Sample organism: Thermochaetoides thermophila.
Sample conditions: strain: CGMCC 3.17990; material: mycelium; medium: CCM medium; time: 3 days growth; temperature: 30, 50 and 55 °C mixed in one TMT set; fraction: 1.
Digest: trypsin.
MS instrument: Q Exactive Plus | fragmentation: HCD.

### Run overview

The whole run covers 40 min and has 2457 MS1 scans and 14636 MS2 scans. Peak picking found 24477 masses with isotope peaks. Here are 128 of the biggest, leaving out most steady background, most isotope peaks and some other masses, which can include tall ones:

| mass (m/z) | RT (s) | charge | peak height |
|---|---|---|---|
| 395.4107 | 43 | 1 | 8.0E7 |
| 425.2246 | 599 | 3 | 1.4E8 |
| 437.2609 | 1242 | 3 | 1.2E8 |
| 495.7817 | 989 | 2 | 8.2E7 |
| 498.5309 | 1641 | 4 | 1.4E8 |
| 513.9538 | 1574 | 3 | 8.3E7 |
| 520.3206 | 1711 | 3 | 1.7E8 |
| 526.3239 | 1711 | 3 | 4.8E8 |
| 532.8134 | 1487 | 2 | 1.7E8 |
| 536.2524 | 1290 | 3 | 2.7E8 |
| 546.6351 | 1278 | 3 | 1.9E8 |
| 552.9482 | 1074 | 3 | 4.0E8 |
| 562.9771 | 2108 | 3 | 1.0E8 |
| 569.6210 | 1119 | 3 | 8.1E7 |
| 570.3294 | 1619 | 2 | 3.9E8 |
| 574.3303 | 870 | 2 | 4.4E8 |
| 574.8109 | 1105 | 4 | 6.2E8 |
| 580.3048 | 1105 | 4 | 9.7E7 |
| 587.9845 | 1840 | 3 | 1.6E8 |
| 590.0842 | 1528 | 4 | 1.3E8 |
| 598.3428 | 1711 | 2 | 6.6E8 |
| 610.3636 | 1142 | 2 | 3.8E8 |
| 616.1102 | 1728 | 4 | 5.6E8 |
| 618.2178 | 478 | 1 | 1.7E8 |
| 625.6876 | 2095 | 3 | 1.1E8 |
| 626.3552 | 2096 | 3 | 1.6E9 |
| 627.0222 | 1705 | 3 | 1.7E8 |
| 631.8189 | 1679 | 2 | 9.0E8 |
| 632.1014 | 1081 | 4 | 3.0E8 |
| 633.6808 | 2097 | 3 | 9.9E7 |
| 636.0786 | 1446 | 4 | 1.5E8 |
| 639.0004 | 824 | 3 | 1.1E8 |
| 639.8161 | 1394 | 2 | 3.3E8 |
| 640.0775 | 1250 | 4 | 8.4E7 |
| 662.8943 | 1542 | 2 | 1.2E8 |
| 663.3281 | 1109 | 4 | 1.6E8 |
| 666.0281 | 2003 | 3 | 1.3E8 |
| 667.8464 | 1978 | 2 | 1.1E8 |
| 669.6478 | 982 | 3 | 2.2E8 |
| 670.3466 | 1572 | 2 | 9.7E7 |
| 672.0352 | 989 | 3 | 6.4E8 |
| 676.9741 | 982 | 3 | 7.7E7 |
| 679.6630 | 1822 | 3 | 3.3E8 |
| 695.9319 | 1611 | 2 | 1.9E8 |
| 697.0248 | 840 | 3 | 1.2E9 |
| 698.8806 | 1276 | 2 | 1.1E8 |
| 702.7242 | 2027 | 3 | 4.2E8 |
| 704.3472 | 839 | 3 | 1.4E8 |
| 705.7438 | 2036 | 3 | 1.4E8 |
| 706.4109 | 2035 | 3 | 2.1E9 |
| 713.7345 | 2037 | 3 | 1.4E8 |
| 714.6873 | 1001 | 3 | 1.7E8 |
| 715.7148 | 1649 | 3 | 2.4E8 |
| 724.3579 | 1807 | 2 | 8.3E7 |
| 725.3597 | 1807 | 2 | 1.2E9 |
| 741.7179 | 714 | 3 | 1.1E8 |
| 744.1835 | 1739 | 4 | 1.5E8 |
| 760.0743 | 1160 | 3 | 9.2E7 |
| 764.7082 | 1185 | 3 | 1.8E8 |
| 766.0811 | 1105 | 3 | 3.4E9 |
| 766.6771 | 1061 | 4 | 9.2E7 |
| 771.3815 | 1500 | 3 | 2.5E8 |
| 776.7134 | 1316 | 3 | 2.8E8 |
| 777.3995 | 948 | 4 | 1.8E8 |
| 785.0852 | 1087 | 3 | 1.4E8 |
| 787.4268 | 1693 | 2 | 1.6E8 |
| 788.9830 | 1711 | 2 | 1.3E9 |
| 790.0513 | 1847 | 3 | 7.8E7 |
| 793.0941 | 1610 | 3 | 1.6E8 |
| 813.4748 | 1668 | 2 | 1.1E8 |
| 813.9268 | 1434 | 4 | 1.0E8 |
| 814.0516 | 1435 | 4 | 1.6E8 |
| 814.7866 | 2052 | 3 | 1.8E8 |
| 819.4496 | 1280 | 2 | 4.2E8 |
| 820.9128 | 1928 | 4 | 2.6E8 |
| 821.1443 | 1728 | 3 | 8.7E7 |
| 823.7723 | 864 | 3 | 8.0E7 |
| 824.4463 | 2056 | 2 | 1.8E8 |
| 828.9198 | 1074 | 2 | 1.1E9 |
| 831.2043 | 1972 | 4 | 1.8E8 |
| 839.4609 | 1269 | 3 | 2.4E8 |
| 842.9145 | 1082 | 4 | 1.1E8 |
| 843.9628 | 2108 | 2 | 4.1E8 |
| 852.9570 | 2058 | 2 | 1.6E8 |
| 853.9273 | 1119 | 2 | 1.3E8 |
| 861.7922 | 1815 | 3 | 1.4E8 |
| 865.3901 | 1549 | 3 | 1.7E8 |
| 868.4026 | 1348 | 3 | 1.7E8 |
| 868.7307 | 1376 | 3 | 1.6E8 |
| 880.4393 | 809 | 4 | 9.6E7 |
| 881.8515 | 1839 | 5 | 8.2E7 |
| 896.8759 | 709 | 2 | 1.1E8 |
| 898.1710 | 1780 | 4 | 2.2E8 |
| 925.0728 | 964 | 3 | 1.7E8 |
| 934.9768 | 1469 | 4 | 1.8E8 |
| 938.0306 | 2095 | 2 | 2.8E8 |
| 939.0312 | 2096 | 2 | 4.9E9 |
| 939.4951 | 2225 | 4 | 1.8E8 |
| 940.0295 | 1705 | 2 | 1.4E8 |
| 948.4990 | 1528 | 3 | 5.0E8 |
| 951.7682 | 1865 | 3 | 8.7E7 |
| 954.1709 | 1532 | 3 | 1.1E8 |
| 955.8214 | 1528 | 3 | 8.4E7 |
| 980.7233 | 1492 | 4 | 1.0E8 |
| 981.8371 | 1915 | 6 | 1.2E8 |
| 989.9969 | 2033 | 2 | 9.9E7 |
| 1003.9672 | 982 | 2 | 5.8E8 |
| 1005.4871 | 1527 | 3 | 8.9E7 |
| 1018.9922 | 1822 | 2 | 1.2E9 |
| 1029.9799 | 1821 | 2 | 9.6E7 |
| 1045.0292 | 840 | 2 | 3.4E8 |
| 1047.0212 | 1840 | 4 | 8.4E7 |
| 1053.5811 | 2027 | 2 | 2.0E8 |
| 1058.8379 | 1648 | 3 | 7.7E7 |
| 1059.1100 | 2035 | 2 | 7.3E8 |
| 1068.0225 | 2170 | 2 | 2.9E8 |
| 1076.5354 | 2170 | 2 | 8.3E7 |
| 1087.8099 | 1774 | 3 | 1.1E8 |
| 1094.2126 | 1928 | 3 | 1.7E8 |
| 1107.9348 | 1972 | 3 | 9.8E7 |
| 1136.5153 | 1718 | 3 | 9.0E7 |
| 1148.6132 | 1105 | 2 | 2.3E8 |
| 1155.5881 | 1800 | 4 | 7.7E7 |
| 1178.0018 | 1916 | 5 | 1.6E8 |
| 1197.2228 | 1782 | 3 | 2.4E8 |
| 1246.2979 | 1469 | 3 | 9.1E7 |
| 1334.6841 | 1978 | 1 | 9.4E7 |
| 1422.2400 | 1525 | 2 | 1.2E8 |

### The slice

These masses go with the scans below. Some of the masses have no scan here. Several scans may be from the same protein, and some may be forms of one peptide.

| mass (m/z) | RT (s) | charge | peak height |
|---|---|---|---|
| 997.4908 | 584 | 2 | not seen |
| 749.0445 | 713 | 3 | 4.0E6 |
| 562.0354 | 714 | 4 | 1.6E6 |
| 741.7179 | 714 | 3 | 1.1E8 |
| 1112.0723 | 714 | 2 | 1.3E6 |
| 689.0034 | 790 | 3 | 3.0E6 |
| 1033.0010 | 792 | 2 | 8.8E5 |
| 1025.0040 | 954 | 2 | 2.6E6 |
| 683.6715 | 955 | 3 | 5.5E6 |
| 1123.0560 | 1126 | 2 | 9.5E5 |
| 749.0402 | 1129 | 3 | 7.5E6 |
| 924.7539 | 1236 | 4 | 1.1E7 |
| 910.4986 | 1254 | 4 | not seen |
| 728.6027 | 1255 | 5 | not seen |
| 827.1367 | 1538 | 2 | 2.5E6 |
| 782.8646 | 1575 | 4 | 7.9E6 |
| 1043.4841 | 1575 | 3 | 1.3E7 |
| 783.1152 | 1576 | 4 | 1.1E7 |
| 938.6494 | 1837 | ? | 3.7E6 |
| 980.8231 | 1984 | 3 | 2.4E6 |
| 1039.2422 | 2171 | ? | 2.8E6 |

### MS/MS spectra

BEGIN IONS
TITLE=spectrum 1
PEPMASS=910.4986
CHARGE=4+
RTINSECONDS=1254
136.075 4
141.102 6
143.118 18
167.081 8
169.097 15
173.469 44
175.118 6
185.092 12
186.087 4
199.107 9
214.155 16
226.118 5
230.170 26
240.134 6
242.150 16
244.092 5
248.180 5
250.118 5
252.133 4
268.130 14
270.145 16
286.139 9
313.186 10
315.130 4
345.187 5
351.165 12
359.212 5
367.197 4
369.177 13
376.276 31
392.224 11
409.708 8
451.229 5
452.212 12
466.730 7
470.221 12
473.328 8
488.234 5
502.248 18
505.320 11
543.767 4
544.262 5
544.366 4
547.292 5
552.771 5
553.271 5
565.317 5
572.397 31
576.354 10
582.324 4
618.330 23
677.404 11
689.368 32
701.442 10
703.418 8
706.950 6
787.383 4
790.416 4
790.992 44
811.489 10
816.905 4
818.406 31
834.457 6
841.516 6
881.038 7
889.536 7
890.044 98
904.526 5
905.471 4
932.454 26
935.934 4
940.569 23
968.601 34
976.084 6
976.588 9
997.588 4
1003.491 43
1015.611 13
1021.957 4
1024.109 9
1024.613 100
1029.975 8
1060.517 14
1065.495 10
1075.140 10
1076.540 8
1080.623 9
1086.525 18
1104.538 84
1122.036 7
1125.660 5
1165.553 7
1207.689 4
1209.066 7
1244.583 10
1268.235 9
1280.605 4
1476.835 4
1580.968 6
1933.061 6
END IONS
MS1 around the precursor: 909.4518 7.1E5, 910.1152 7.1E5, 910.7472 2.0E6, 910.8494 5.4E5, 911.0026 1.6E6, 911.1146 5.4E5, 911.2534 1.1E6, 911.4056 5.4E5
Proposed peptide: (tmt)-ESTAAENATPSTTTPATPTPASK(tmt)PAVEPVK(tmt) (99%)
From: RNA polymerase II degradation factor 1 (CTHT_0035110, G0S6P4, Chaetomium thermophilum)
Fragment annotation:
  1024.61 y16^2+
  890.04 y13^2+
  1104.54 b9
  790.99 y11^2+
  1003.49 b8
  968.60 y7
  689.37 b5
  572.40 y3
  818.41 b6
  376.28 y1
  230.17 whole tag
  932.45 b7
  618.33 b4
  940.57 y14^2+
  1086.53 b9-H2O
  270.15 int ATP
  169.10 int PA
  268.13 int TPS-H2O
  1015.61 y16-H2O^2+
  185.09 int PS
  811.49 int PTPASK(tmt)
  1075.14 y17^2+
  701.44 y4
  1268.24 y21^2+
  976.59 y15^2+ isotope
  199.11 int TP
  286.14 int TPS
  167.08 int PS-H2O
  1076.54 a9
  881.04 y13-H2O^2+
  706.95 y9^2+
  141.10 int PA-CO
  976.08 y15^2+
  841.52 y12^2+
  1580.97 y11
  547.29 b3
  244.09 int EN
  488.23 int PSTTT
  359.21 b1
  1125.66 y18^2+
  315.13 int AEN
  367.20 int PATP
  252.13 int ATP-H2O
  790.42 a6
  186.09 int NA

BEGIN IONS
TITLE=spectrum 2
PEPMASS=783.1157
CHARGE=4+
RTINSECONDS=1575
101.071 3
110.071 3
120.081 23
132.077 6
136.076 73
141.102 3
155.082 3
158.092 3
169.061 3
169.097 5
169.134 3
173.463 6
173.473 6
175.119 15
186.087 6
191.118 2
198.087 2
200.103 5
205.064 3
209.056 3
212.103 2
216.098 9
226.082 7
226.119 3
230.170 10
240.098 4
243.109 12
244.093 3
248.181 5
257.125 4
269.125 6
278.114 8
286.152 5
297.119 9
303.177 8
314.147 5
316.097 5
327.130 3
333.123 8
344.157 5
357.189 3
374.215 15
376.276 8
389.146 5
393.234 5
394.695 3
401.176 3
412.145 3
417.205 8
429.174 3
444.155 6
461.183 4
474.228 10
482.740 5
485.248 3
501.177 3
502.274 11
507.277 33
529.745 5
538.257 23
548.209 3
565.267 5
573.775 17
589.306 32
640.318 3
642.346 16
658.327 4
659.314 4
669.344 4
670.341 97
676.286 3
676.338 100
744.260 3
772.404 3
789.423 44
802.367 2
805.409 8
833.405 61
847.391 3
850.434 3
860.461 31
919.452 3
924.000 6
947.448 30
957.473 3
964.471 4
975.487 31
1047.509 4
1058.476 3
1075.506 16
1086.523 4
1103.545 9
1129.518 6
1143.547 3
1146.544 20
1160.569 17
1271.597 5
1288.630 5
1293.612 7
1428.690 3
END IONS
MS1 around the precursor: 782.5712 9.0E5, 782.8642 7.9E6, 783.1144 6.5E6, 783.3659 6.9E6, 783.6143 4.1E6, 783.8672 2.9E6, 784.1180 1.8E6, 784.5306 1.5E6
Proposed peptide: (tmt)-YNYYNQAFSQQGM(ox)QGQDALSSQAQR with an M+1 precursor (98%)
From: RNA polymerase II degradation factor 1 (CTHT_0035110, G0S6P4, Chaetomium thermophilum)
Fragment annotation:
  676.34 y6
  670.34 b3
  136.08 imm. Y
  833.41 b4
  789.42 y7
  507.28 b2
  589.31 y5
  860.46 y8
  975.49 y9
  947.45 b5
  120.08 imm. F
  1146.54 b7
  1160.57 y11
  1075.51 b6
  642.35 a3
  374.22 y3
  175.12 y1
  243.11 int NQ
  502.27 y4
  230.17 whole tag
  216.10 int SQ
  1103.55 y10
  278.11 int NY
  805.41 a4
  333.12 int QGM(ox)
  303.18 y2
  1293.61 b8
  1129.52 b7-NH3
  186.09 int QG
  1288.63 y12
  200.10 int QA
  314.15 int NQA
  344.16 int SQQ
  286.15 y2-NH3
  1271.60 y12-NH3
  393.23 b1
  659.31 y6-NH3
  461.18 int QQGM(ox)
  1086.52 y10-NH3
  257.13 int QQ
  1047.51 a6
  658.33 y6-H2O
  429.17 int QGQD
  101.07 imm. Q
  401.18 int SQQG
  158.09 y1-NH3
  485.25 y4-NH3
  244.09 int QD
  1143.55 y11-NH3
  1428.69 y14-CH4SO
  1058.48 b6-NH3
  919.45 a5
  205.06 int GM(ox)
  357.19 y3-NH3
  957.47 y9-H2O
  802.37 y15-NH3^2+
  198.09 int SQ-H2O

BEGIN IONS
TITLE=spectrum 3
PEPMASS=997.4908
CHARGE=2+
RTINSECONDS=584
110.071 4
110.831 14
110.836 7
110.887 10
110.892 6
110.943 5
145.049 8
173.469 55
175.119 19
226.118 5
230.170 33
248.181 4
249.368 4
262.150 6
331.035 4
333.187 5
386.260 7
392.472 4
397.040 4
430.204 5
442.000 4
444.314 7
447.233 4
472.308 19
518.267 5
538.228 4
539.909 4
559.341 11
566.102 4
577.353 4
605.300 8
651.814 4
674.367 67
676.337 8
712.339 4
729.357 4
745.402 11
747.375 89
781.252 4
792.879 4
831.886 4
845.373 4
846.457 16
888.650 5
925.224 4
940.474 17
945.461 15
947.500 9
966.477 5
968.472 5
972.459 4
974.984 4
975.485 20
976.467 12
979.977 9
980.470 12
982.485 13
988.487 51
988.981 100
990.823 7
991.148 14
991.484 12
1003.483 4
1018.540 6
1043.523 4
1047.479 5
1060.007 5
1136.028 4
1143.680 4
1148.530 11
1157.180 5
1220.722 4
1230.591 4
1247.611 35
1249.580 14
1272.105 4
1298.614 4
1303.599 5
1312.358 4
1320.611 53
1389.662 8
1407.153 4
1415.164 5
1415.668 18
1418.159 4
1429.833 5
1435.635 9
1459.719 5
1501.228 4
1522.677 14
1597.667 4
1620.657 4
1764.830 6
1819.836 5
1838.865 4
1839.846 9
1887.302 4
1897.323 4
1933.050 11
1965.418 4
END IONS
Proposed peptide: NK(tmt)SDATTANDAASANASR (99%)
From: RNA polymerase II degradation factor 1 (CTHT_0035110, G0S6P4, Chaetomium thermophilum)
Fragment annotation:
  988.98 parent-NH3^2+
  747.38 y8
  674.37 b4
  1320.61 y14
  988.49 parent-H2O^2+
  1247.61 b10
  230.17 whole tag
  175.12 y1
  472.31 b2
  940.47 y17^2+
  846.46 b6
  1249.58 y13
  1522.68 y16
  1148.53 y12
  745.40 b5
  559.34 b3
  947.50 b7
  1435.64 y15
  1389.66 b12
  605.30 y6
  676.34 y7
  444.31 a2
  262.15 y2
  1018.54 b8
  1047.48 y11
  518.27 y5
  1303.60 y14-NH3
  430.20 y4-NH3
  333.19 y3
  447.23 y4
  1230.59 b10-NH3
  729.36 y8-H2O
  845.37 y9-NH3
  651.81 y14-H2O^2+

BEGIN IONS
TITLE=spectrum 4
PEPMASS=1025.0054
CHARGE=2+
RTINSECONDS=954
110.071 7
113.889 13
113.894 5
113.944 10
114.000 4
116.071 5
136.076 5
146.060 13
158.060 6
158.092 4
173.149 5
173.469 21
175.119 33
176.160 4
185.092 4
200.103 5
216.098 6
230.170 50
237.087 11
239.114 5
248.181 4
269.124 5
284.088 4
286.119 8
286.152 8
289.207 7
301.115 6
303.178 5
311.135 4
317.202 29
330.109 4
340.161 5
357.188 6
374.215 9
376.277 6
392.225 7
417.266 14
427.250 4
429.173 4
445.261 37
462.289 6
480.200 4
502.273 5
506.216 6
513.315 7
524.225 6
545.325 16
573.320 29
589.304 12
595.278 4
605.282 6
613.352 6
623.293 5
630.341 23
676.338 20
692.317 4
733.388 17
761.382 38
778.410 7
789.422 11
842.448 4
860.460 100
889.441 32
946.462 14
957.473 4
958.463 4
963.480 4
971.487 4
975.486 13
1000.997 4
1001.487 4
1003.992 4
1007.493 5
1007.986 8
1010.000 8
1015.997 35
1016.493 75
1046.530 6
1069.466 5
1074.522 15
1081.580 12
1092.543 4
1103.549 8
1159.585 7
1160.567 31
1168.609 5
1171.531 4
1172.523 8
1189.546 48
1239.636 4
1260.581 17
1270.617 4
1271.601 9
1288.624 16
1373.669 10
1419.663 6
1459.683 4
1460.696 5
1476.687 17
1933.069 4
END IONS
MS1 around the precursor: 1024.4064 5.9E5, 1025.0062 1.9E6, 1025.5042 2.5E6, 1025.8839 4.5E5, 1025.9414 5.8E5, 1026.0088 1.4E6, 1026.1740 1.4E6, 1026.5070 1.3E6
Proposed peptide: (tmt)-SQQGMQGQDALSSQAQR (99%)
From: RNA polymerase II degradation factor 1 (CTHT_0035110, G0S6P4, Chaetomium thermophilum)
Fragment annotation:
  860.46 y8
  1016.49 parent-NH3^2+
  230.17 whole tag
  1189.55 b9
  761.38 b5
  445.26 b2
  1016.00 parent-H2O^2+
  175.12 y1
  889.44 b6
  1160.57 y11
  573.32 b3
  317.20 b1
  630.34 b4
  676.34 y6
  1476.69 y14
  733.39 a5
  1260.58 b10
  1288.62 y12
  545.33 a3
  1074.52 b8
  417.27 a2
  946.46 b7
  975.49 y9
  589.30 y5
  789.42 y7
  1373.67 b11
  1271.60 y12-NH3
  374.22 y3
  286.15 y2-NH3
  1103.55 y10
  1172.52 b9-NH3
  289.21 a1
  357.19 y3-NH3
  216.10 int SQ
  1419.66 y13
  1046.53 a8
  301.12 int GQD
  200.10 int QA
  1460.70 b12
  303.18 y2
  502.27 y4
  842.45 y8-H2O
  427.25 b2-H2O
  958.46 y9-NH3
  158.09 y1-NH3
  1171.53 b9-H2O
  429.17 int QGQD
  1270.62 y12-H2O
  957.47 y9-H2O

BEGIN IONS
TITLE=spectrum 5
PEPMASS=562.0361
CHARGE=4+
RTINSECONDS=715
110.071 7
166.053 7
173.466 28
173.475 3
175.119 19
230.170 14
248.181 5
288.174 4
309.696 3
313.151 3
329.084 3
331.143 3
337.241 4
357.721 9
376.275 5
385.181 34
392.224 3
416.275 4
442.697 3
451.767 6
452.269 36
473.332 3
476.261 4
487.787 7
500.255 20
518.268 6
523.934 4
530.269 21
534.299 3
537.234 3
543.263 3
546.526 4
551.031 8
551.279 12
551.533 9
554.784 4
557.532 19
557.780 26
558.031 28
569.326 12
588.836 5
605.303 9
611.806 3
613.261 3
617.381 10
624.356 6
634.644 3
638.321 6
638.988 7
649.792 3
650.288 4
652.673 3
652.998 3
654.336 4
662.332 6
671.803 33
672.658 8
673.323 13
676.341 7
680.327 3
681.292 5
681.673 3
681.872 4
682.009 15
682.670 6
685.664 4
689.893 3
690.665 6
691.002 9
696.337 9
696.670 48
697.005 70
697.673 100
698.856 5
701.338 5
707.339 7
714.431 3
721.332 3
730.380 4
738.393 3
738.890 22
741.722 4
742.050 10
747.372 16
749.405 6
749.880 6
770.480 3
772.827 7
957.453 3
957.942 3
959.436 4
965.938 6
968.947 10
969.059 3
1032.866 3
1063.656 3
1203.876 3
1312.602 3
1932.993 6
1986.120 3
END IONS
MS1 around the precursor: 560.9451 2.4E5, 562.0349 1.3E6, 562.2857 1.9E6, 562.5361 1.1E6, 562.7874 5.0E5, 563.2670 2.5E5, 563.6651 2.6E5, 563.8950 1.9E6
Against scan 3, the neutral mass is about 251.15 Da heavier. Shared peaks include scan 3's y1, y5, y6, y7 and y8.
Proposed peptide: (tmt)-NK(tmt)SDATTANDAASANASR + a sodium ion in place of a proton (+21.982 Da) (site open) (90%)
From: RNA polymerase II degradation factor 1 (CTHT_0035110, G0S6P4, Chaetomium thermophilum)
Fragment annotation:
  452.27 b4^2+
  671.80 y14^2+
  558.03 parent-NH3^4+ isotope
  557.78 parent-NH3^4+
  500.26 y5-H2O
  557.53 parent-H2O^4+
  175.12 y1
  747.37 y8
  230.17 whole tag
  605.30 y6
  487.79 b5^2+
  676.34 y7
  772.83 y16^2+
  624.36 b8^2+
  518.27 y5
  749.88 b10^2+
  588.84 b7^2+
  634.64 y17^3+
  442.70 y9^2+

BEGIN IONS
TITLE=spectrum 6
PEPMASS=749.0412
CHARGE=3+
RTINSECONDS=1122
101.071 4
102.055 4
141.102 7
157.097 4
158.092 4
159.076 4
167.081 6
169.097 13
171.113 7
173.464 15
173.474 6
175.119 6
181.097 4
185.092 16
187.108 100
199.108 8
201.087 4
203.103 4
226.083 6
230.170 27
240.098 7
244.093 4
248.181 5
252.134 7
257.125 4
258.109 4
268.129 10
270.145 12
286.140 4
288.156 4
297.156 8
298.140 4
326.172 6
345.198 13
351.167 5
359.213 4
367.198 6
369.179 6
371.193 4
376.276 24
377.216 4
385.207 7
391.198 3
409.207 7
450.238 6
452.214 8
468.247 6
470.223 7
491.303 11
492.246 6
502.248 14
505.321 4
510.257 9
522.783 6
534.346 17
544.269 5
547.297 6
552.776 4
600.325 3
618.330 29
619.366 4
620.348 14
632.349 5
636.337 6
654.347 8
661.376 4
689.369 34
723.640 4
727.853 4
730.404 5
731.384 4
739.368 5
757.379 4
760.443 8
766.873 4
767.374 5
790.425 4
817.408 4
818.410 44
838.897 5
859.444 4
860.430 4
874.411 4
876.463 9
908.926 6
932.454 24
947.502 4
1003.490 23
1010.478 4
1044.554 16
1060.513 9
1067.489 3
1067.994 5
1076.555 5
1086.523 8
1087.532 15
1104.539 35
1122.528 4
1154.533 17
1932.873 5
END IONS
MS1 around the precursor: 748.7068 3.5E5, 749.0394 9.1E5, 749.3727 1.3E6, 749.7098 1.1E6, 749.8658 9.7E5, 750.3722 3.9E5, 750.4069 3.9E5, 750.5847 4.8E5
Compared with scan 1, the neutral mass is about 1393.86 Da lighter. Shared peaks include that scan's b1, b3, b4, b5, b6, b7, b8 and b9. Moved by the same mass: scan 1's y11 to 187.11 (y2 here).
Proposed peptide: (tmt)-ESTAAENATPSTTTPATPTPA (99%)
From: RNA polymerase II degradation factor 1 (CTHT_0035110, G0S6P4, Chaetomium thermophilum)
Fragment annotation:
  187.11 y2
  818.41 b6
  1104.54 b9
  689.37 b5
  618.33 b4
  230.17 whole tag
  932.45 b7
  1003.49 b8
  185.09 int PS
  169.10 y2-H2O
  270.15 y3-H2O
  268.13 int TPS-H2O
  199.11 int TP
  1086.52 b9-H2O
  654.35 y7
  385.21 y4
  171.11 int TP-CO
  468.25 y5-H2O
  167.08 int PS-H2O
  547.30 b3
  636.34 y7-H2O
  367.20 y4-H2O
  226.08 int EN-H2O
  201.09 int AE
  244.09 int EN
  157.10 int PS-CO
  359.21 b1
  661.38 a5
  371.19 int TTPA
  102.06 imm. E
  288.16 y3
  286.14 int TPS
  203.10 int TT
  181.10 int TP-H2O
  600.33 b4-H2O

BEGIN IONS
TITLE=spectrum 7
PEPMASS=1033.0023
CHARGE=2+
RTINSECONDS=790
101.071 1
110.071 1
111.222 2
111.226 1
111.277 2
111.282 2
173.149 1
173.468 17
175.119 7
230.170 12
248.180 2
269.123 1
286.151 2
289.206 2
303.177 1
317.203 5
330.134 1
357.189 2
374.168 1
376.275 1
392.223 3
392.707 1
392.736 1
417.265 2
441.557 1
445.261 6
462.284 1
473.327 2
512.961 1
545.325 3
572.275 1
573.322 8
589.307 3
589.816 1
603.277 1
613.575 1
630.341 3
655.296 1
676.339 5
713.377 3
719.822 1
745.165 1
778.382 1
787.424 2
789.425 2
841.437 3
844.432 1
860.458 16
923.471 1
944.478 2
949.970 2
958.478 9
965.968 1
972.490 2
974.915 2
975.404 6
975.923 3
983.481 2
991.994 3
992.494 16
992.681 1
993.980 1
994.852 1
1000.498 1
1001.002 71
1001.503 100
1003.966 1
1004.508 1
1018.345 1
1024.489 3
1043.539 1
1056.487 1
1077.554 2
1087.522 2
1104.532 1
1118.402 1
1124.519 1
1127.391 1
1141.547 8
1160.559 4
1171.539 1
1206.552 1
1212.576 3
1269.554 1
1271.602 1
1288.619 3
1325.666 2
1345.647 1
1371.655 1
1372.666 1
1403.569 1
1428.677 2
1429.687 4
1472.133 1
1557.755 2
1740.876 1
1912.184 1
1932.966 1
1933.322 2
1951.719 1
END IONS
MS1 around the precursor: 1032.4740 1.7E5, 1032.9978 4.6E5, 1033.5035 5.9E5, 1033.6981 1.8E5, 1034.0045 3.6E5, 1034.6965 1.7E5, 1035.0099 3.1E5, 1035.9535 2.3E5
Against scan 4, the neutral mass is about 15.99 Da heavier. The peaks in common include that scan's y1, y2, y5, y6, y7, y8, y11 and y12.
Proposed peptide: (tmt)-SQQGM(ox)QGQDALSSQAQR (99%)
From: RNA polymerase II degradation factor 1 (CTHT_0035110, G0S6P4, Chaetomium thermophilum)
Fragment annotation:
  1001.50 parent-CH4SO^2+ isotope
  1001.00 parent-CH4SO^2+
  860.46 y8
  230.17 whole tag
  1141.55 b9-CH4SO
  573.32 b3
  175.12 y1
  445.26 b2
  317.20 b1
  676.34 y6
  1160.56 y11
  630.34 b4
  545.33 a3
  713.38 b5-CH4SO
  1024.49 parent-NH3^2+
  841.44 b6-CH4SO
  1212.58 b10-CH4SO
  589.31 y5
  1288.62 y12
  289.21 a1
  1325.67 b11-CH4SO
  789.43 y7
  357.19 y3-NH3
  286.15 y2-NH3
  417.27 a2
  1428.68 y14-CH4SO
  1271.60 y12-NH3
  101.07 imm. Q
  1372.67 b11-H2O isotope
  1371.66 b11-H2O
  303.18 y2
  374.17 int SSQA
  572.28 y5-NH3

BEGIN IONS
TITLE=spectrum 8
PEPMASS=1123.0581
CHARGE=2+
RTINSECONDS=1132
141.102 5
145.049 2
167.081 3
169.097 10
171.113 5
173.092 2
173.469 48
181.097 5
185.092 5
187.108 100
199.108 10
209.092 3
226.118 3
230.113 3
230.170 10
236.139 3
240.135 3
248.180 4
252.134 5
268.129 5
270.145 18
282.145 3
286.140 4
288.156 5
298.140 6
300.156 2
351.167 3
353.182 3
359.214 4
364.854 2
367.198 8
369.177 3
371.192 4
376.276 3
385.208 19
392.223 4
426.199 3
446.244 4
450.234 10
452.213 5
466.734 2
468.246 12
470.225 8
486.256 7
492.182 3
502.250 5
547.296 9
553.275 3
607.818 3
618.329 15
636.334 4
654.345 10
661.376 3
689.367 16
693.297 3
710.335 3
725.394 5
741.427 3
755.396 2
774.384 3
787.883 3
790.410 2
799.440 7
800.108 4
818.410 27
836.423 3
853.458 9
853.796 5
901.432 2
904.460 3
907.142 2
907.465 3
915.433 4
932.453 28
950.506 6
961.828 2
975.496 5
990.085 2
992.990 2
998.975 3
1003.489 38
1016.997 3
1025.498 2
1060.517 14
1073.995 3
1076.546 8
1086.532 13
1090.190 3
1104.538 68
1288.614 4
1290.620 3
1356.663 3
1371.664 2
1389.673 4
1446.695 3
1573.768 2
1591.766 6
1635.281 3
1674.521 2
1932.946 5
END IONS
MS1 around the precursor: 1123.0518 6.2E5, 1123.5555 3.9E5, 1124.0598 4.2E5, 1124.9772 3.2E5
Same neutral mass as scan 6, in a different charge state and at about the same time. The peaks in common include scan 6's b6, b7, b8, b9, y2, y3, y4 and y7.
Proposed peptide: (tmt)-ESTAAENATPSTTTPATPTPA (99%)
From: RNA polymerase II degradation factor 1 (CTHT_0035110, G0S6P4, Chaetomium thermophilum)
Fragment annotation:
  187.11 y2
  1104.54 b9
  1003.49 b8
  932.45 b7
  818.41 b6
  385.21 y4
  270.15 y3-H2O
  689.37 b5
  618.33 b4
  1086.53 b9-H2O
  468.25 y5-H2O
  169.10 y2-H2O
  654.35 y7
  230.17 whole tag
  199.11 int TP
  547.30 b3
  367.20 y4-H2O
  1076.55 a9
  486.26 y5
  1591.77 b14
  268.13 int TPS-H2O
  975.50 a8
  288.16 y3
  181.10 int TP-H2O
  185.09 int PS
  171.11 int TP-CO
  636.33 y7-H2O
  359.21 b1
  1288.61 b11
  286.14 int TPS
  446.24 b2
  371.19 int TTPA
  915.43 b7-NH3
  1389.67 b12
  167.08 int PS-H2O
  904.46 a7
  282.15 int TTP-H2O
  661.38 a5
  790.41 a6
  1371.66 b12-H2O
  755.40 y8
  173.09 int TA
  1573.77 b14-H2O
  300.16 int TTP

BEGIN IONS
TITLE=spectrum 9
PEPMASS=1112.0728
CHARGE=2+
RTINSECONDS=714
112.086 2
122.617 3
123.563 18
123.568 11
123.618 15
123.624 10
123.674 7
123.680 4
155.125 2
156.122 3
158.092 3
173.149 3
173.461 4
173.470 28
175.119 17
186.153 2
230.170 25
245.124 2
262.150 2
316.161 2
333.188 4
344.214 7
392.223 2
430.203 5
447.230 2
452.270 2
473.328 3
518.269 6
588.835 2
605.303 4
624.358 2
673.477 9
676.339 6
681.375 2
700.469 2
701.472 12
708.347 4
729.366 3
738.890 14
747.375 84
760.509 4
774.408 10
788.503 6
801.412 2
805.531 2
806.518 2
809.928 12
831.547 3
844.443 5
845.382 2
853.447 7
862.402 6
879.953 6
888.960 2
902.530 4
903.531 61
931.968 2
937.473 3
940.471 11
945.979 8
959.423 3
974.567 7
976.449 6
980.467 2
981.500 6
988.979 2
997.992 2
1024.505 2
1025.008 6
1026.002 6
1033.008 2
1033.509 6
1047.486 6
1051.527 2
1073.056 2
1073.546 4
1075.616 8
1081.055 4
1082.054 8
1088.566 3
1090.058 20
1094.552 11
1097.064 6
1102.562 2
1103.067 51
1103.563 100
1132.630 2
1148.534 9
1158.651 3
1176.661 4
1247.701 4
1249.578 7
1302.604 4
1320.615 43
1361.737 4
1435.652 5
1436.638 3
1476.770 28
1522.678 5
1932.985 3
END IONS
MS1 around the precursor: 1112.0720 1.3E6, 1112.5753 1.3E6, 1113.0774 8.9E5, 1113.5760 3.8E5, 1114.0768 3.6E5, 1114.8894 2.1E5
Compared with scan 3, this peptide measures about 229.16 Da heavier. Recurring here: that scan's y8, y11, y12, y13, y14, y15, y16 and y17^2+. Moved by the same mass: scan 3's b2 to 701.47, b3 to 788.50, b4 to 903.53, b5 to 974.57, b6 to 1075.62.
Proposed peptide: (tmt)-NK(tmt)SDATTANDAASANASR (99%)
From: RNA polymerase II degradation factor 1 (CTHT_0035110, G0S6P4, Chaetomium thermophilum)
Fragment annotation:
  1103.56 parent-NH3^2+
  747.38 y8
  903.53 b4
  1103.07 parent-H2O^2+
  1320.62 y14
  1476.77 b10
  230.17 whole tag
  175.12 y1
  738.89 b10^2+
  701.47 b2
  809.93 b12^2+
  940.47 y17^2+
  774.41 b11^2+
  1148.53 y12
  673.48 a2
  945.98 b15^2+
  1075.62 b6
  853.45 b13^2+
  1249.58 y13
  974.57 b5
  344.21 b1
  879.95 b14-H2O^2+
  976.45 y10
  518.27 y5
  981.50 b16^2+
  676.34 y7
  862.40 y9
  788.50 b3
  1047.49 y11
  1025.01 b17^2+
  1522.68 y16
  844.44 b13-H2O^2+
  1435.65 y15
  430.20 y4-NH3
  605.30 y6
  1302.60 y14-H2O
  1361.74 b9
  333.19 y3
  1176.66 b7
  1247.70 b8
  760.51 a3
  937.47 b15-NH3^2+
  959.42 y10-NH3
  1158.65 b7-H2O
  158.09 y1-NH3
  729.37 y8-H2O
  888.96 b14^2+
  845.38 y9-NH3
  112.09 imm. R-NH3
  801.41 b12-NH3^2+
  262.15 y2
  447.23 y4
  681.38 b9^2+
  316.16 y3-NH3
  245.12 y2-NH3

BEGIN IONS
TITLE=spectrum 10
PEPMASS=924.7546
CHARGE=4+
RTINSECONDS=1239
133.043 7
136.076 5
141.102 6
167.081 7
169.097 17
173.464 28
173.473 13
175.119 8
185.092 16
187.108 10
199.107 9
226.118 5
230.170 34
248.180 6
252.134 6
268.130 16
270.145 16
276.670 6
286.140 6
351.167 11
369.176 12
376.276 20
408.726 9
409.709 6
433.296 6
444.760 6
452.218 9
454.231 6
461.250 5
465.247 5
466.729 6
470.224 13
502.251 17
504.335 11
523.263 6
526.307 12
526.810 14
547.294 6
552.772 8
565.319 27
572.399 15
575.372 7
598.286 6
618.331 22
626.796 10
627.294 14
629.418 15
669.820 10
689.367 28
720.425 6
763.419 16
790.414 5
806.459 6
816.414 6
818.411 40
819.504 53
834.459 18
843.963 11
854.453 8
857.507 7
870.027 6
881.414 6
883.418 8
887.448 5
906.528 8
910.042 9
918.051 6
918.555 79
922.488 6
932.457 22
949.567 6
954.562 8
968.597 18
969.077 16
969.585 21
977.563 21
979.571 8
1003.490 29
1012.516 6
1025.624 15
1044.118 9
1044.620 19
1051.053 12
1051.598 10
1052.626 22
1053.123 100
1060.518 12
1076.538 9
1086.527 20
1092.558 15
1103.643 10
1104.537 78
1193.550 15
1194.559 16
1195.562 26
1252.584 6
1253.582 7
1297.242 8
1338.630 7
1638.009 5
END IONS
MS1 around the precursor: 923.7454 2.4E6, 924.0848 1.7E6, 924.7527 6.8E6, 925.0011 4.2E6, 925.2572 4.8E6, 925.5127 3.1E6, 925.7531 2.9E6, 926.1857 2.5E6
Relative to scan 1, this peptide measures about 57.02 Da heavier. Recurring here: that scan's b4, b5, b6, b7, b8, b9, y1 and y3. Shifted by that mass, divided by the ion's charge: scan 1's y7 to 1025.62, y11 to 1638.01, y11^2+ to 819.50, y12^2+ to 870.03, y13^2+ to 918.56.
Proposed peptide: (tmt)-ESTAAENATPSTTTPATPTPASK(tmt)PAVE(cam)PVK(tmt) (60%)
From: RNA polymerase II degradation factor 1 (CTHT_0035110, G0S6P4, Chaetomium thermophilum), if the peptide is right
Fragment annotation:
  1053.12 y16^2+
  918.56 y13^2+
  1104.54 b9
  819.50 y11^2+
  818.41 b6
  230.17 whole tag
  1003.49 b8
  689.37 b5
  932.46 b7
  618.33 b4
  969.59 y14^2+ isotope
  1086.53 b9-H2O
  376.28 y1
  1044.62 y16-H2O^2+ isotope
  169.10 int PA
  969.08 y14^2+
  185.09 int PS
  270.15 int ATP
  268.13 int VE(cam)-H2O
  1025.62 y7
  572.40 y3
  1103.64 y17^2+
  199.11 int TP
  1044.12 y16-H2O^2+
  1076.54 a9
  910.04 y13-NH3^2+
  167.08 int PS-H2O
  141.10 int PA-CO
  286.14 int VE(cam)
  252.13 int ATP-H2O
  547.29 b3
  454.23 int PAVE(cam)
  870.03 y12^2+
  1638.01 y11
  790.41 a6

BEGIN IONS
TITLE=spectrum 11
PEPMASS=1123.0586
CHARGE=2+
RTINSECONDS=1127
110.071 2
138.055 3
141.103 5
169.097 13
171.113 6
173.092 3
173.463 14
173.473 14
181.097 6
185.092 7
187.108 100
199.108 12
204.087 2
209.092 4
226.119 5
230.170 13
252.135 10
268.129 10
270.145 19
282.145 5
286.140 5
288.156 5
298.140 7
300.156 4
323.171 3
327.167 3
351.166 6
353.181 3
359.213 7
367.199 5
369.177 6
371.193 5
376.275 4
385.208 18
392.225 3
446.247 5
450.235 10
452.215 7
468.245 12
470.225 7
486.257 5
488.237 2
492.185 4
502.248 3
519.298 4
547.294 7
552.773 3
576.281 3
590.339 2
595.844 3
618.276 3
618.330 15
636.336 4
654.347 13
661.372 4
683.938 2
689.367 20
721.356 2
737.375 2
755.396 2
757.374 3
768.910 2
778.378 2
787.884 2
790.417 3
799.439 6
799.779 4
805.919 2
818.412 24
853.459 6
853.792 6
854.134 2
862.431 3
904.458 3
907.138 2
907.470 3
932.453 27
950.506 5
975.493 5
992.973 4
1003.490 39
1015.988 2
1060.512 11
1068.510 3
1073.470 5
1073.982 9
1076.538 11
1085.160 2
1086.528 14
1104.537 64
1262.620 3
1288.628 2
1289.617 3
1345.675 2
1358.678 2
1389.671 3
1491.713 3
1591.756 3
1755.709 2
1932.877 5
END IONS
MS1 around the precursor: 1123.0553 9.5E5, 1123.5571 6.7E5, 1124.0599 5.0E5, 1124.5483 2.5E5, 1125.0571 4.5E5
Same neutral mass as scan 6, at another charge and at about the same time. The peaks in common include scan 6's b6, b7, b8, b9, y2, y3, y4 and y7.
Proposed peptide: (tmt)-ESTAAENATPSTTTPATPTPA (99%)
From: RNA polymerase II degradation factor 1 (CTHT_0035110, G0S6P4, Chaetomium thermophilum)
Fragment annotation:
  187.11 y2
  1104.54 b9
  1003.49 b8
  932.45 b7
  818.41 b6
  689.37 b5
  270.15 y3-H2O
  385.21 y4
  618.33 b4
  1086.53 b9-H2O
  169.10 y2-H2O
  654.35 y7
  230.17 whole tag
  199.11 int TP
  468.25 y5-H2O
  1076.54 a9
  268.13 int TPS-H2O
  547.29 b3
  185.09 int PS
  359.21 b1
  171.11 int TP-CO
  181.10 int TP-H2O
  288.16 y3
  371.19 int TTPA
  975.49 a8
  367.20 y4-H2O
  282.15 int TTP-H2O
  286.14 int TPS
  486.26 y5
  446.25 b2
  636.34 y7-H2O
  519.30 a3
  661.37 a5
  300.16 int TTP
  790.42 a6
  904.46 a7
  1591.76 b14
  1389.67 b12
  173.09 int TA
  488.24 int PSTTT
  590.34 a4
  755.40 y8
  1288.63 b11

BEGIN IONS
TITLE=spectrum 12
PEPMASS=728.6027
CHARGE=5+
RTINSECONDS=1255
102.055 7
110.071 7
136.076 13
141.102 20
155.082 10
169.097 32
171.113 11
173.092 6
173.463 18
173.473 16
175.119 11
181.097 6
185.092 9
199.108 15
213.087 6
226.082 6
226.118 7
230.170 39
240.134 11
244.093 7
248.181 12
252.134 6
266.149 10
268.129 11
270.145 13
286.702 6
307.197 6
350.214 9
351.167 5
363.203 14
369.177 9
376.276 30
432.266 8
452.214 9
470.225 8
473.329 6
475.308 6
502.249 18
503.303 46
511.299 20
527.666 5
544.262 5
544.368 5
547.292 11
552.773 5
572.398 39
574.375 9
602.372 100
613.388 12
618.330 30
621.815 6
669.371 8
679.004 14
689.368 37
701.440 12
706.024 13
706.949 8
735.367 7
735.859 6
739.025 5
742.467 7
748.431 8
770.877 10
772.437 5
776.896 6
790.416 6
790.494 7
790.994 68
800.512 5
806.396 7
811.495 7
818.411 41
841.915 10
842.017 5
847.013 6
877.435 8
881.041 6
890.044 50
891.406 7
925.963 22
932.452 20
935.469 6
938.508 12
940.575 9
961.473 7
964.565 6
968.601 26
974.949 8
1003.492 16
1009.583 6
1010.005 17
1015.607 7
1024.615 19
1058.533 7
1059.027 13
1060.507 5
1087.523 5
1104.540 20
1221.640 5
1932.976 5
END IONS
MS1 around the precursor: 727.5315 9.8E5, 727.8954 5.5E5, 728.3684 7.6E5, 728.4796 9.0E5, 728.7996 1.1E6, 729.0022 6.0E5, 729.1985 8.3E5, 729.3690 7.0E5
Same neutral mass as scan 1, in a different charge state and at about the same time. Shared peaks include scan 1's y3, y4, y7, y9^2+, y11^2+, y13^2+, y14^2+ and y16^2+.
Proposed peptide: (tmt)-ESTAAENATPSTTTPATPTPASK(tmt)PAVEPVK(tmt) (99%)
From: RNA polymerase II degradation factor 1 (CTHT_0035110, G0S6P4, Chaetomium thermophilum)
Fragment annotation:
  790.99 y11^2+
  890.04 y13^2+
  818.41 b6
  572.40 y3
  230.17 whole tag
  689.37 b5
  376.28 y1
  618.33 b4
  968.60 y7
  1104.54 b9
  932.45 b7
  1024.62 y16^2+
  1003.49 b8
  270.15 int ATP
  613.39 int PASK(tmt)
  701.44 y4
  547.29 b3
  940.58 y14^2+
  706.95 y9^2+
  742.47 y10^2+
  1015.61 y16-H2O^2+
  102.06 imm. E
  881.04 y13-H2O^2+
  286.70 y3^2+
  252.13 int ATP-H2O
  790.42 a6
  800.51 y5
  1087.52 b9-NH3
  527.67 y11^3+

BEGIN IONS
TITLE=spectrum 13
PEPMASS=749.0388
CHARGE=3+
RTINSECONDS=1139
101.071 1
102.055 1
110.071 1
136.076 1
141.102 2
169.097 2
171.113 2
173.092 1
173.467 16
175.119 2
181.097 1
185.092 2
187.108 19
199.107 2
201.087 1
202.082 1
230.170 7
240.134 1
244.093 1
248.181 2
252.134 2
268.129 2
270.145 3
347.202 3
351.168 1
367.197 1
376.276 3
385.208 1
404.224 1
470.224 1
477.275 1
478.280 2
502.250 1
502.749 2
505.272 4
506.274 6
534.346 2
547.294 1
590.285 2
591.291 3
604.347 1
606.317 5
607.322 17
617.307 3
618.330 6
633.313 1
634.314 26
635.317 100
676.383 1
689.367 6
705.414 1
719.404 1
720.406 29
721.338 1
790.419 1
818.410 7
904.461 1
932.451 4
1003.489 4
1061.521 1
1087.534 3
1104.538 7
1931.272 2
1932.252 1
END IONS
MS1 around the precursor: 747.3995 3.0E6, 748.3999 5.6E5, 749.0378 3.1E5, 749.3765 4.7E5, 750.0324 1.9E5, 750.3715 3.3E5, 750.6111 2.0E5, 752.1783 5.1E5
The same neutral mass as scan 8, in a different charge state and at about the same time. Recurring here: scan 8's b4, b5, b6, b7, b8, b9, y2 and y4.
Proposed peptide: (tmt)-ESTAAENATPSTTTPATPTPA (90%)
From: RNA polymerase II degradation factor 1 (CTHT_0035110, G0S6P4, Chaetomium thermophilum)
Fragment annotation:
  187.11 y2
  818.41 b6
  1104.54 b9
  230.17 whole tag
  689.37 b5
  618.33 b4
  1003.49 b8
  932.45 b7
  270.15 y3-H2O
  169.10 y2-H2O
  102.06 imm. E
  547.29 b3
  385.21 y4
  904.46 a7
  367.20 y4-H2O
  790.42 a6

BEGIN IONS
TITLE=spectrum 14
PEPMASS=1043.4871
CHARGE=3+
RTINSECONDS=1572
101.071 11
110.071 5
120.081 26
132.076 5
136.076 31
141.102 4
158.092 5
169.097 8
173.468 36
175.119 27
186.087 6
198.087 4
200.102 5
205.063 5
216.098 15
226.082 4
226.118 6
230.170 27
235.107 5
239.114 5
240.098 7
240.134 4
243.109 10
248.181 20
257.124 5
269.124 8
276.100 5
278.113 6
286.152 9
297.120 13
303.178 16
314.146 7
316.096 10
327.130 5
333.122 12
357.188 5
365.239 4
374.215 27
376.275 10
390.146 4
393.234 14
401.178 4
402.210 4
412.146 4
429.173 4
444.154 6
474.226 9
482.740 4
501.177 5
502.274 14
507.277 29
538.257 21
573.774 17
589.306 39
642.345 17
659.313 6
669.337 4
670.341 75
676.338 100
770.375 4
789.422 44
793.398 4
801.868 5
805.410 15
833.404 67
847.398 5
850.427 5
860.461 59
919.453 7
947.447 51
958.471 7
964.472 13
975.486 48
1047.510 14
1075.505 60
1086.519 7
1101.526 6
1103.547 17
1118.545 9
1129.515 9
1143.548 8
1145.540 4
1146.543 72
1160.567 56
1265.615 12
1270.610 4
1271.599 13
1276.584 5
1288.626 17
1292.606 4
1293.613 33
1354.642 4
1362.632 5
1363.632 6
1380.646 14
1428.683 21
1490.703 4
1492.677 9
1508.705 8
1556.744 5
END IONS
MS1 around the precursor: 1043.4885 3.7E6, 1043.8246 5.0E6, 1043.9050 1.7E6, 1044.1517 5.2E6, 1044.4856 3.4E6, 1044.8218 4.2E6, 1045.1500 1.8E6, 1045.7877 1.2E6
Compared with scan 7, the neutral mass is about 1063.45 Da heavier. Shared peaks include that scan's y1, y2, y5, y6, y7, y8, y11 and y12. Moved by the same mass: scan 7's b1 to 1380.65 (b9 here), b2 to 1508.71 (b10 here).
Proposed peptide: (tmt)-YNYYNQAFSQQGM(ox)QGQDALSSQAQR (99%)
From: RNA polymerase II degradation factor 1 (CTHT_0035110, G0S6P4, Chaetomium thermophilum)
Fragment annotation:
  676.34 y6
  670.34 b3
  1146.54 b7
  833.40 b4
  1075.51 b6
  860.46 y8
  1160.57 y11
  947.45 b5
  975.49 y9
  789.42 y7
  589.31 y5
  1293.61 b8
  136.08 imm. Y
  507.28 b2
  175.12 y1
  374.22 y3
  230.17 whole tag
  120.08 imm. F
  1428.68 y14-CH4SO
  1103.55 y10
  1288.63 y12
  642.35 a3
  303.18 y2
  216.10 int SQ
  805.41 a4
  1047.51 a6
  1380.65 b9
  393.23 b1
  502.27 y4
  1271.60 y12-NH3
  1265.62 a8
  333.12 int QGM(ox)
  101.07 imm. Q
  243.11 int NQ
  1118.55 a7
  1129.52 b7-NH3
  286.15 y2-NH3
  1492.68 y14
  1143.55 y11-NH3
  1508.71 b10
  314.15 int NQA
  919.45 a5
  1086.52 y10-NH3
  186.09 int QG
  659.31 y6-NH3
  1363.63 b9-H2O isotope
  278.11 int NY
  205.06 int GM(ox)
  235.11 int FS
  257.12 int QQ
  200.10 int QA
  158.09 y1-NH3
  801.87 y15-H2O^2+
  357.19 y3-NH3
  1362.63 b9-H2O
  1276.58 b8-NH3
  276.10 int M(ox)Q
  1556.74 y15-CH4SO
  1270.61 y12-H2O
  429.17 int QGQD
  198.09 int SQ-H2O
  365.24 a1
  1490.70 b10-H2O
  401.18 int SQQG
  390.15 int GM(ox)QG

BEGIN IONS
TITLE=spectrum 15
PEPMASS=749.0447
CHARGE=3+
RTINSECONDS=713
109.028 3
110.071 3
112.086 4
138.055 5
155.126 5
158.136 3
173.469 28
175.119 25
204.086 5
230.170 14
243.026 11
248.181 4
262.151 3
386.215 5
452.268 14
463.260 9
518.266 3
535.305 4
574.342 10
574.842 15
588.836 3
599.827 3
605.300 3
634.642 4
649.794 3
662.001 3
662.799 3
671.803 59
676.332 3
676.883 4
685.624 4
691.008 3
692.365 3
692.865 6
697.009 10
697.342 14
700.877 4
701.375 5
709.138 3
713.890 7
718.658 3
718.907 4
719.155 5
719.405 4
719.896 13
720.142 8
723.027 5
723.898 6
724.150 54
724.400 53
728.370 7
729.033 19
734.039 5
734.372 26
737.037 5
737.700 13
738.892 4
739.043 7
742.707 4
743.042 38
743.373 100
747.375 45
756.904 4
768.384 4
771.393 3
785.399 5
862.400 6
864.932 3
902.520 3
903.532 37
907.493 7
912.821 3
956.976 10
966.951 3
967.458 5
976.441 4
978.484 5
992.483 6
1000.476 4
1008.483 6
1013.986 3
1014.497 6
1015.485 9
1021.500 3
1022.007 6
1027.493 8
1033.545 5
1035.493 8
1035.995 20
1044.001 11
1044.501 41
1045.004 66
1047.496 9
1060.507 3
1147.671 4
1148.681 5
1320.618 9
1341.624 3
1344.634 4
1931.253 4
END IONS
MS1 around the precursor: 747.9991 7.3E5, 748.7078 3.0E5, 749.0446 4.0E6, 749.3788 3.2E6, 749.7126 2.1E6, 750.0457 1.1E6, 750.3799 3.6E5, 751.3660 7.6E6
The same neutral mass as scan 5, in a different charge state and at about the same time. A modification may sit on another residue here, which would move the fragments between the two sites. The peaks in common include scan 5's y1, y5, y6, y7, y8 and y17^3+.
Proposed peptide: (tmt)-NK(tmt)SDATTANDAASANASR plus a sodium ion in place of a proton (+21.982 Da), site not determined (90%)
From: RNA polymerase II degradation factor 1 (CTHT_0035110, G0S6P4, Chaetomium thermophilum)
Fragment annotation:
  743.37 parent-NH3^3+
  747.38 y8
  743.04 parent-H2O^3+
  175.12 y1
  1036.00 b17^2+
  230.17 whole tag
  956.98 b15^2+
  1320.62 y14
  1047.50 y11
  463.26 b4^2+
  1027.49 b17-NH3^2+
  907.49 b4-H2O
  992.48 b16^2+
  862.40 y9
  785.40 b11^2+
  112.09 imm. R-NH3
  634.64 y17^3+
  976.44 y10
  676.33 y7
  692.37 b9^2+
  262.15 y2
  599.83 b7^2+
  518.27 y5
  605.30 y6

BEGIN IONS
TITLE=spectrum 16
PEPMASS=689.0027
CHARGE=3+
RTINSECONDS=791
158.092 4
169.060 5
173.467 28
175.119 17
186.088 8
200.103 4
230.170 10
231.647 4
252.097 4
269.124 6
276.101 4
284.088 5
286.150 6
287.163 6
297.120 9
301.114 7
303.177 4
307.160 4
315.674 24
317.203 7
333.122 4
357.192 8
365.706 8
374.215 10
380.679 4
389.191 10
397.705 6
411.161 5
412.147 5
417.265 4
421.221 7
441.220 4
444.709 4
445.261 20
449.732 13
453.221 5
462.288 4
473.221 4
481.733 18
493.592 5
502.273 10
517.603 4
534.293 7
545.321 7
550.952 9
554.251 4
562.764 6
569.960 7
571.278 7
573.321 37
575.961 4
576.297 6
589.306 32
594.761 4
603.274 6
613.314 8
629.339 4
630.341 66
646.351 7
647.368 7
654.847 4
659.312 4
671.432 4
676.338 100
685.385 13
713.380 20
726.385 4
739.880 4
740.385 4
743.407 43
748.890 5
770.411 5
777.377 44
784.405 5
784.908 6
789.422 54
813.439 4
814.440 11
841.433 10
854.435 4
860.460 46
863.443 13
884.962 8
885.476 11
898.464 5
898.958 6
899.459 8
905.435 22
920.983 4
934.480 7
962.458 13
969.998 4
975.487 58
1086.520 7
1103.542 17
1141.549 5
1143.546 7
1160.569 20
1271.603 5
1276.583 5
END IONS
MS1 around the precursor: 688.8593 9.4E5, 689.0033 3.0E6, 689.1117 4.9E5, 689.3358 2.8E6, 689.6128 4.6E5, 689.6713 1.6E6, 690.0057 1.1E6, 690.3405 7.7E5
Same neutral mass as scan 7, at another charge and at about the same time. The peaks in common include scan 7's b4, y1, y2, y5, y6, y7, y8 and y11.
Proposed peptide: (tmt)-SQQGM(ox)QGQDALSSQAQR (99%)
From: RNA polymerase II degradation factor 1 (CTHT_0035110, G0S6P4, Chaetomium thermophilum)
Fragment annotation:
  676.34 y6
  630.34 b4
  975.49 y9
  789.42 y7
  860.46 y8
  777.38 b5
  573.32 b3
  589.31 y5
  905.44 b6
  713.38 b5-CH4SO
  445.26 b2
  1160.57 y11
  175.12 y1
  1103.54 y10
  962.46 b7
  841.43 b6-CH4SO
  374.22 y3
  502.27 y4
  230.17 whole tag
  186.09 int QG
  613.31 b4-NH3
  357.19 y3-NH3
  317.20 b1
  301.11 int GQD
  1086.52 y10-NH3
  545.32 a3
  1143.55 y11-NH3
  286.15 y2-NH3
  898.46 b7-CH4SO
  1271.60 y12-NH3
  1276.58 b10
  1141.55 b9-CH4SO
  333.12 int QGM(ox)
  158.09 y1-NH3
  659.31 y6-NH3
  200.10 int QA
  303.18 y2
  276.10 int M(ox)Q
  417.27 a2

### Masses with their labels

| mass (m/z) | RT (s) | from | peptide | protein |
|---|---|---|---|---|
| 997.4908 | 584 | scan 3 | NK(tmt)SDATTANDAASANASR | RNA polymerase II degradation factor 1 (G0S6P4) |
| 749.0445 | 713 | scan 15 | (tmt)-NK(tmt)SDATTANDAASANASR + a sodium ion in place of a proton (+21.982 Da) (site open) | RNA polymerase II degradation factor 1 (G0S6P4) |
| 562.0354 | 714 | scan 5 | (tmt)-NK(tmt)SDATTANDAASANASR and a sodium ion in place of a proton (+21.982 Da), position not fixed by the fragments | RNA polymerase II degradation factor 1 (G0S6P4) |
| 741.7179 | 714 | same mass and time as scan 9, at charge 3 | (tmt)-NK(tmt)SDATTANDAASANASR | RNA polymerase II degradation factor 1 (G0S6P4) |
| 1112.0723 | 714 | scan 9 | (tmt)-NK(tmt)SDATTANDAASANASR | RNA polymerase II degradation factor 1 (G0S6P4) |
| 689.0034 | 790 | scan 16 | (tmt)-SQQGM(ox)QGQDALSSQAQR | RNA polymerase II degradation factor 1 (G0S6P4) |
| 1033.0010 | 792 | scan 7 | (tmt)-SQQGM(ox)QGQDALSSQAQR | RNA polymerase II degradation factor 1 (G0S6P4) |
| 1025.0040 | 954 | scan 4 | (tmt)-SQQGMQGQDALSSQAQR | RNA polymerase II degradation factor 1 (G0S6P4) |
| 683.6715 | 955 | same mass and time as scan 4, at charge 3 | (tmt)-SQQGMQGQDALSSQAQR | RNA polymerase II degradation factor 1 (G0S6P4) |
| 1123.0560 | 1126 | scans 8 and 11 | (tmt)-ESTAAENATPSTTTPATPTPA | RNA polymerase II degradation factor 1 (G0S6P4) |
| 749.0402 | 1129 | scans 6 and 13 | (tmt)-ESTAAENATPSTTTPATPTPA | RNA polymerase II degradation factor 1 (G0S6P4) |
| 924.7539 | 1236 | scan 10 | (tmt)-ESTAAENATPSTTTPATPTPASK(tmt)PAVE(cam)PVK(tmt) (uncertain) | RNA polymerase II degradation factor 1 (G0S6P4), if the peptide is right |
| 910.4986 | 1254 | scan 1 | (tmt)-ESTAAENATPSTTTPATPTPASK(tmt)PAVEPVK(tmt) | RNA polymerase II degradation factor 1 (G0S6P4) |
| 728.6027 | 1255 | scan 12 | (tmt)-ESTAAENATPSTTTPATPTPASK(tmt)PAVEPVK(tmt) | RNA polymerase II degradation factor 1 (G0S6P4) |
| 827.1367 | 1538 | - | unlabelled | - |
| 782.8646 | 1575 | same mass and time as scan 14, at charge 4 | (tmt)-YNYYNQAFSQQGM(ox)QGQDALSSQAQR | RNA polymerase II degradation factor 1 (G0S6P4) |
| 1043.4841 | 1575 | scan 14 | (tmt)-YNYYNQAFSQQGM(ox)QGQDALSSQAQR | RNA polymerase II degradation factor 1 (G0S6P4) |
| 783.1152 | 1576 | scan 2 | (tmt)-YNYYNQAFSQQGM(ox)QGQDALSSQAQR with an M+1 precursor | RNA polymerase II degradation factor 1 (G0S6P4) |
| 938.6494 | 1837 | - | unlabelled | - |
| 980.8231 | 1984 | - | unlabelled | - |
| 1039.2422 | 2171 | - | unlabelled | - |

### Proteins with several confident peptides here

- Scans 1, 2, 3, 4, 5, 6, 7, 8, 9, 11, 12, 13, 14, 15 and 16: 5 peptides of RNA polymerase II degradation factor 1 (CTHT_0035110, G0S6P4, Chaetomium thermophilum). These scans cover residues 127-144, 206-235 and 623-647 of its 955 residues. Scan 10 may belong here too.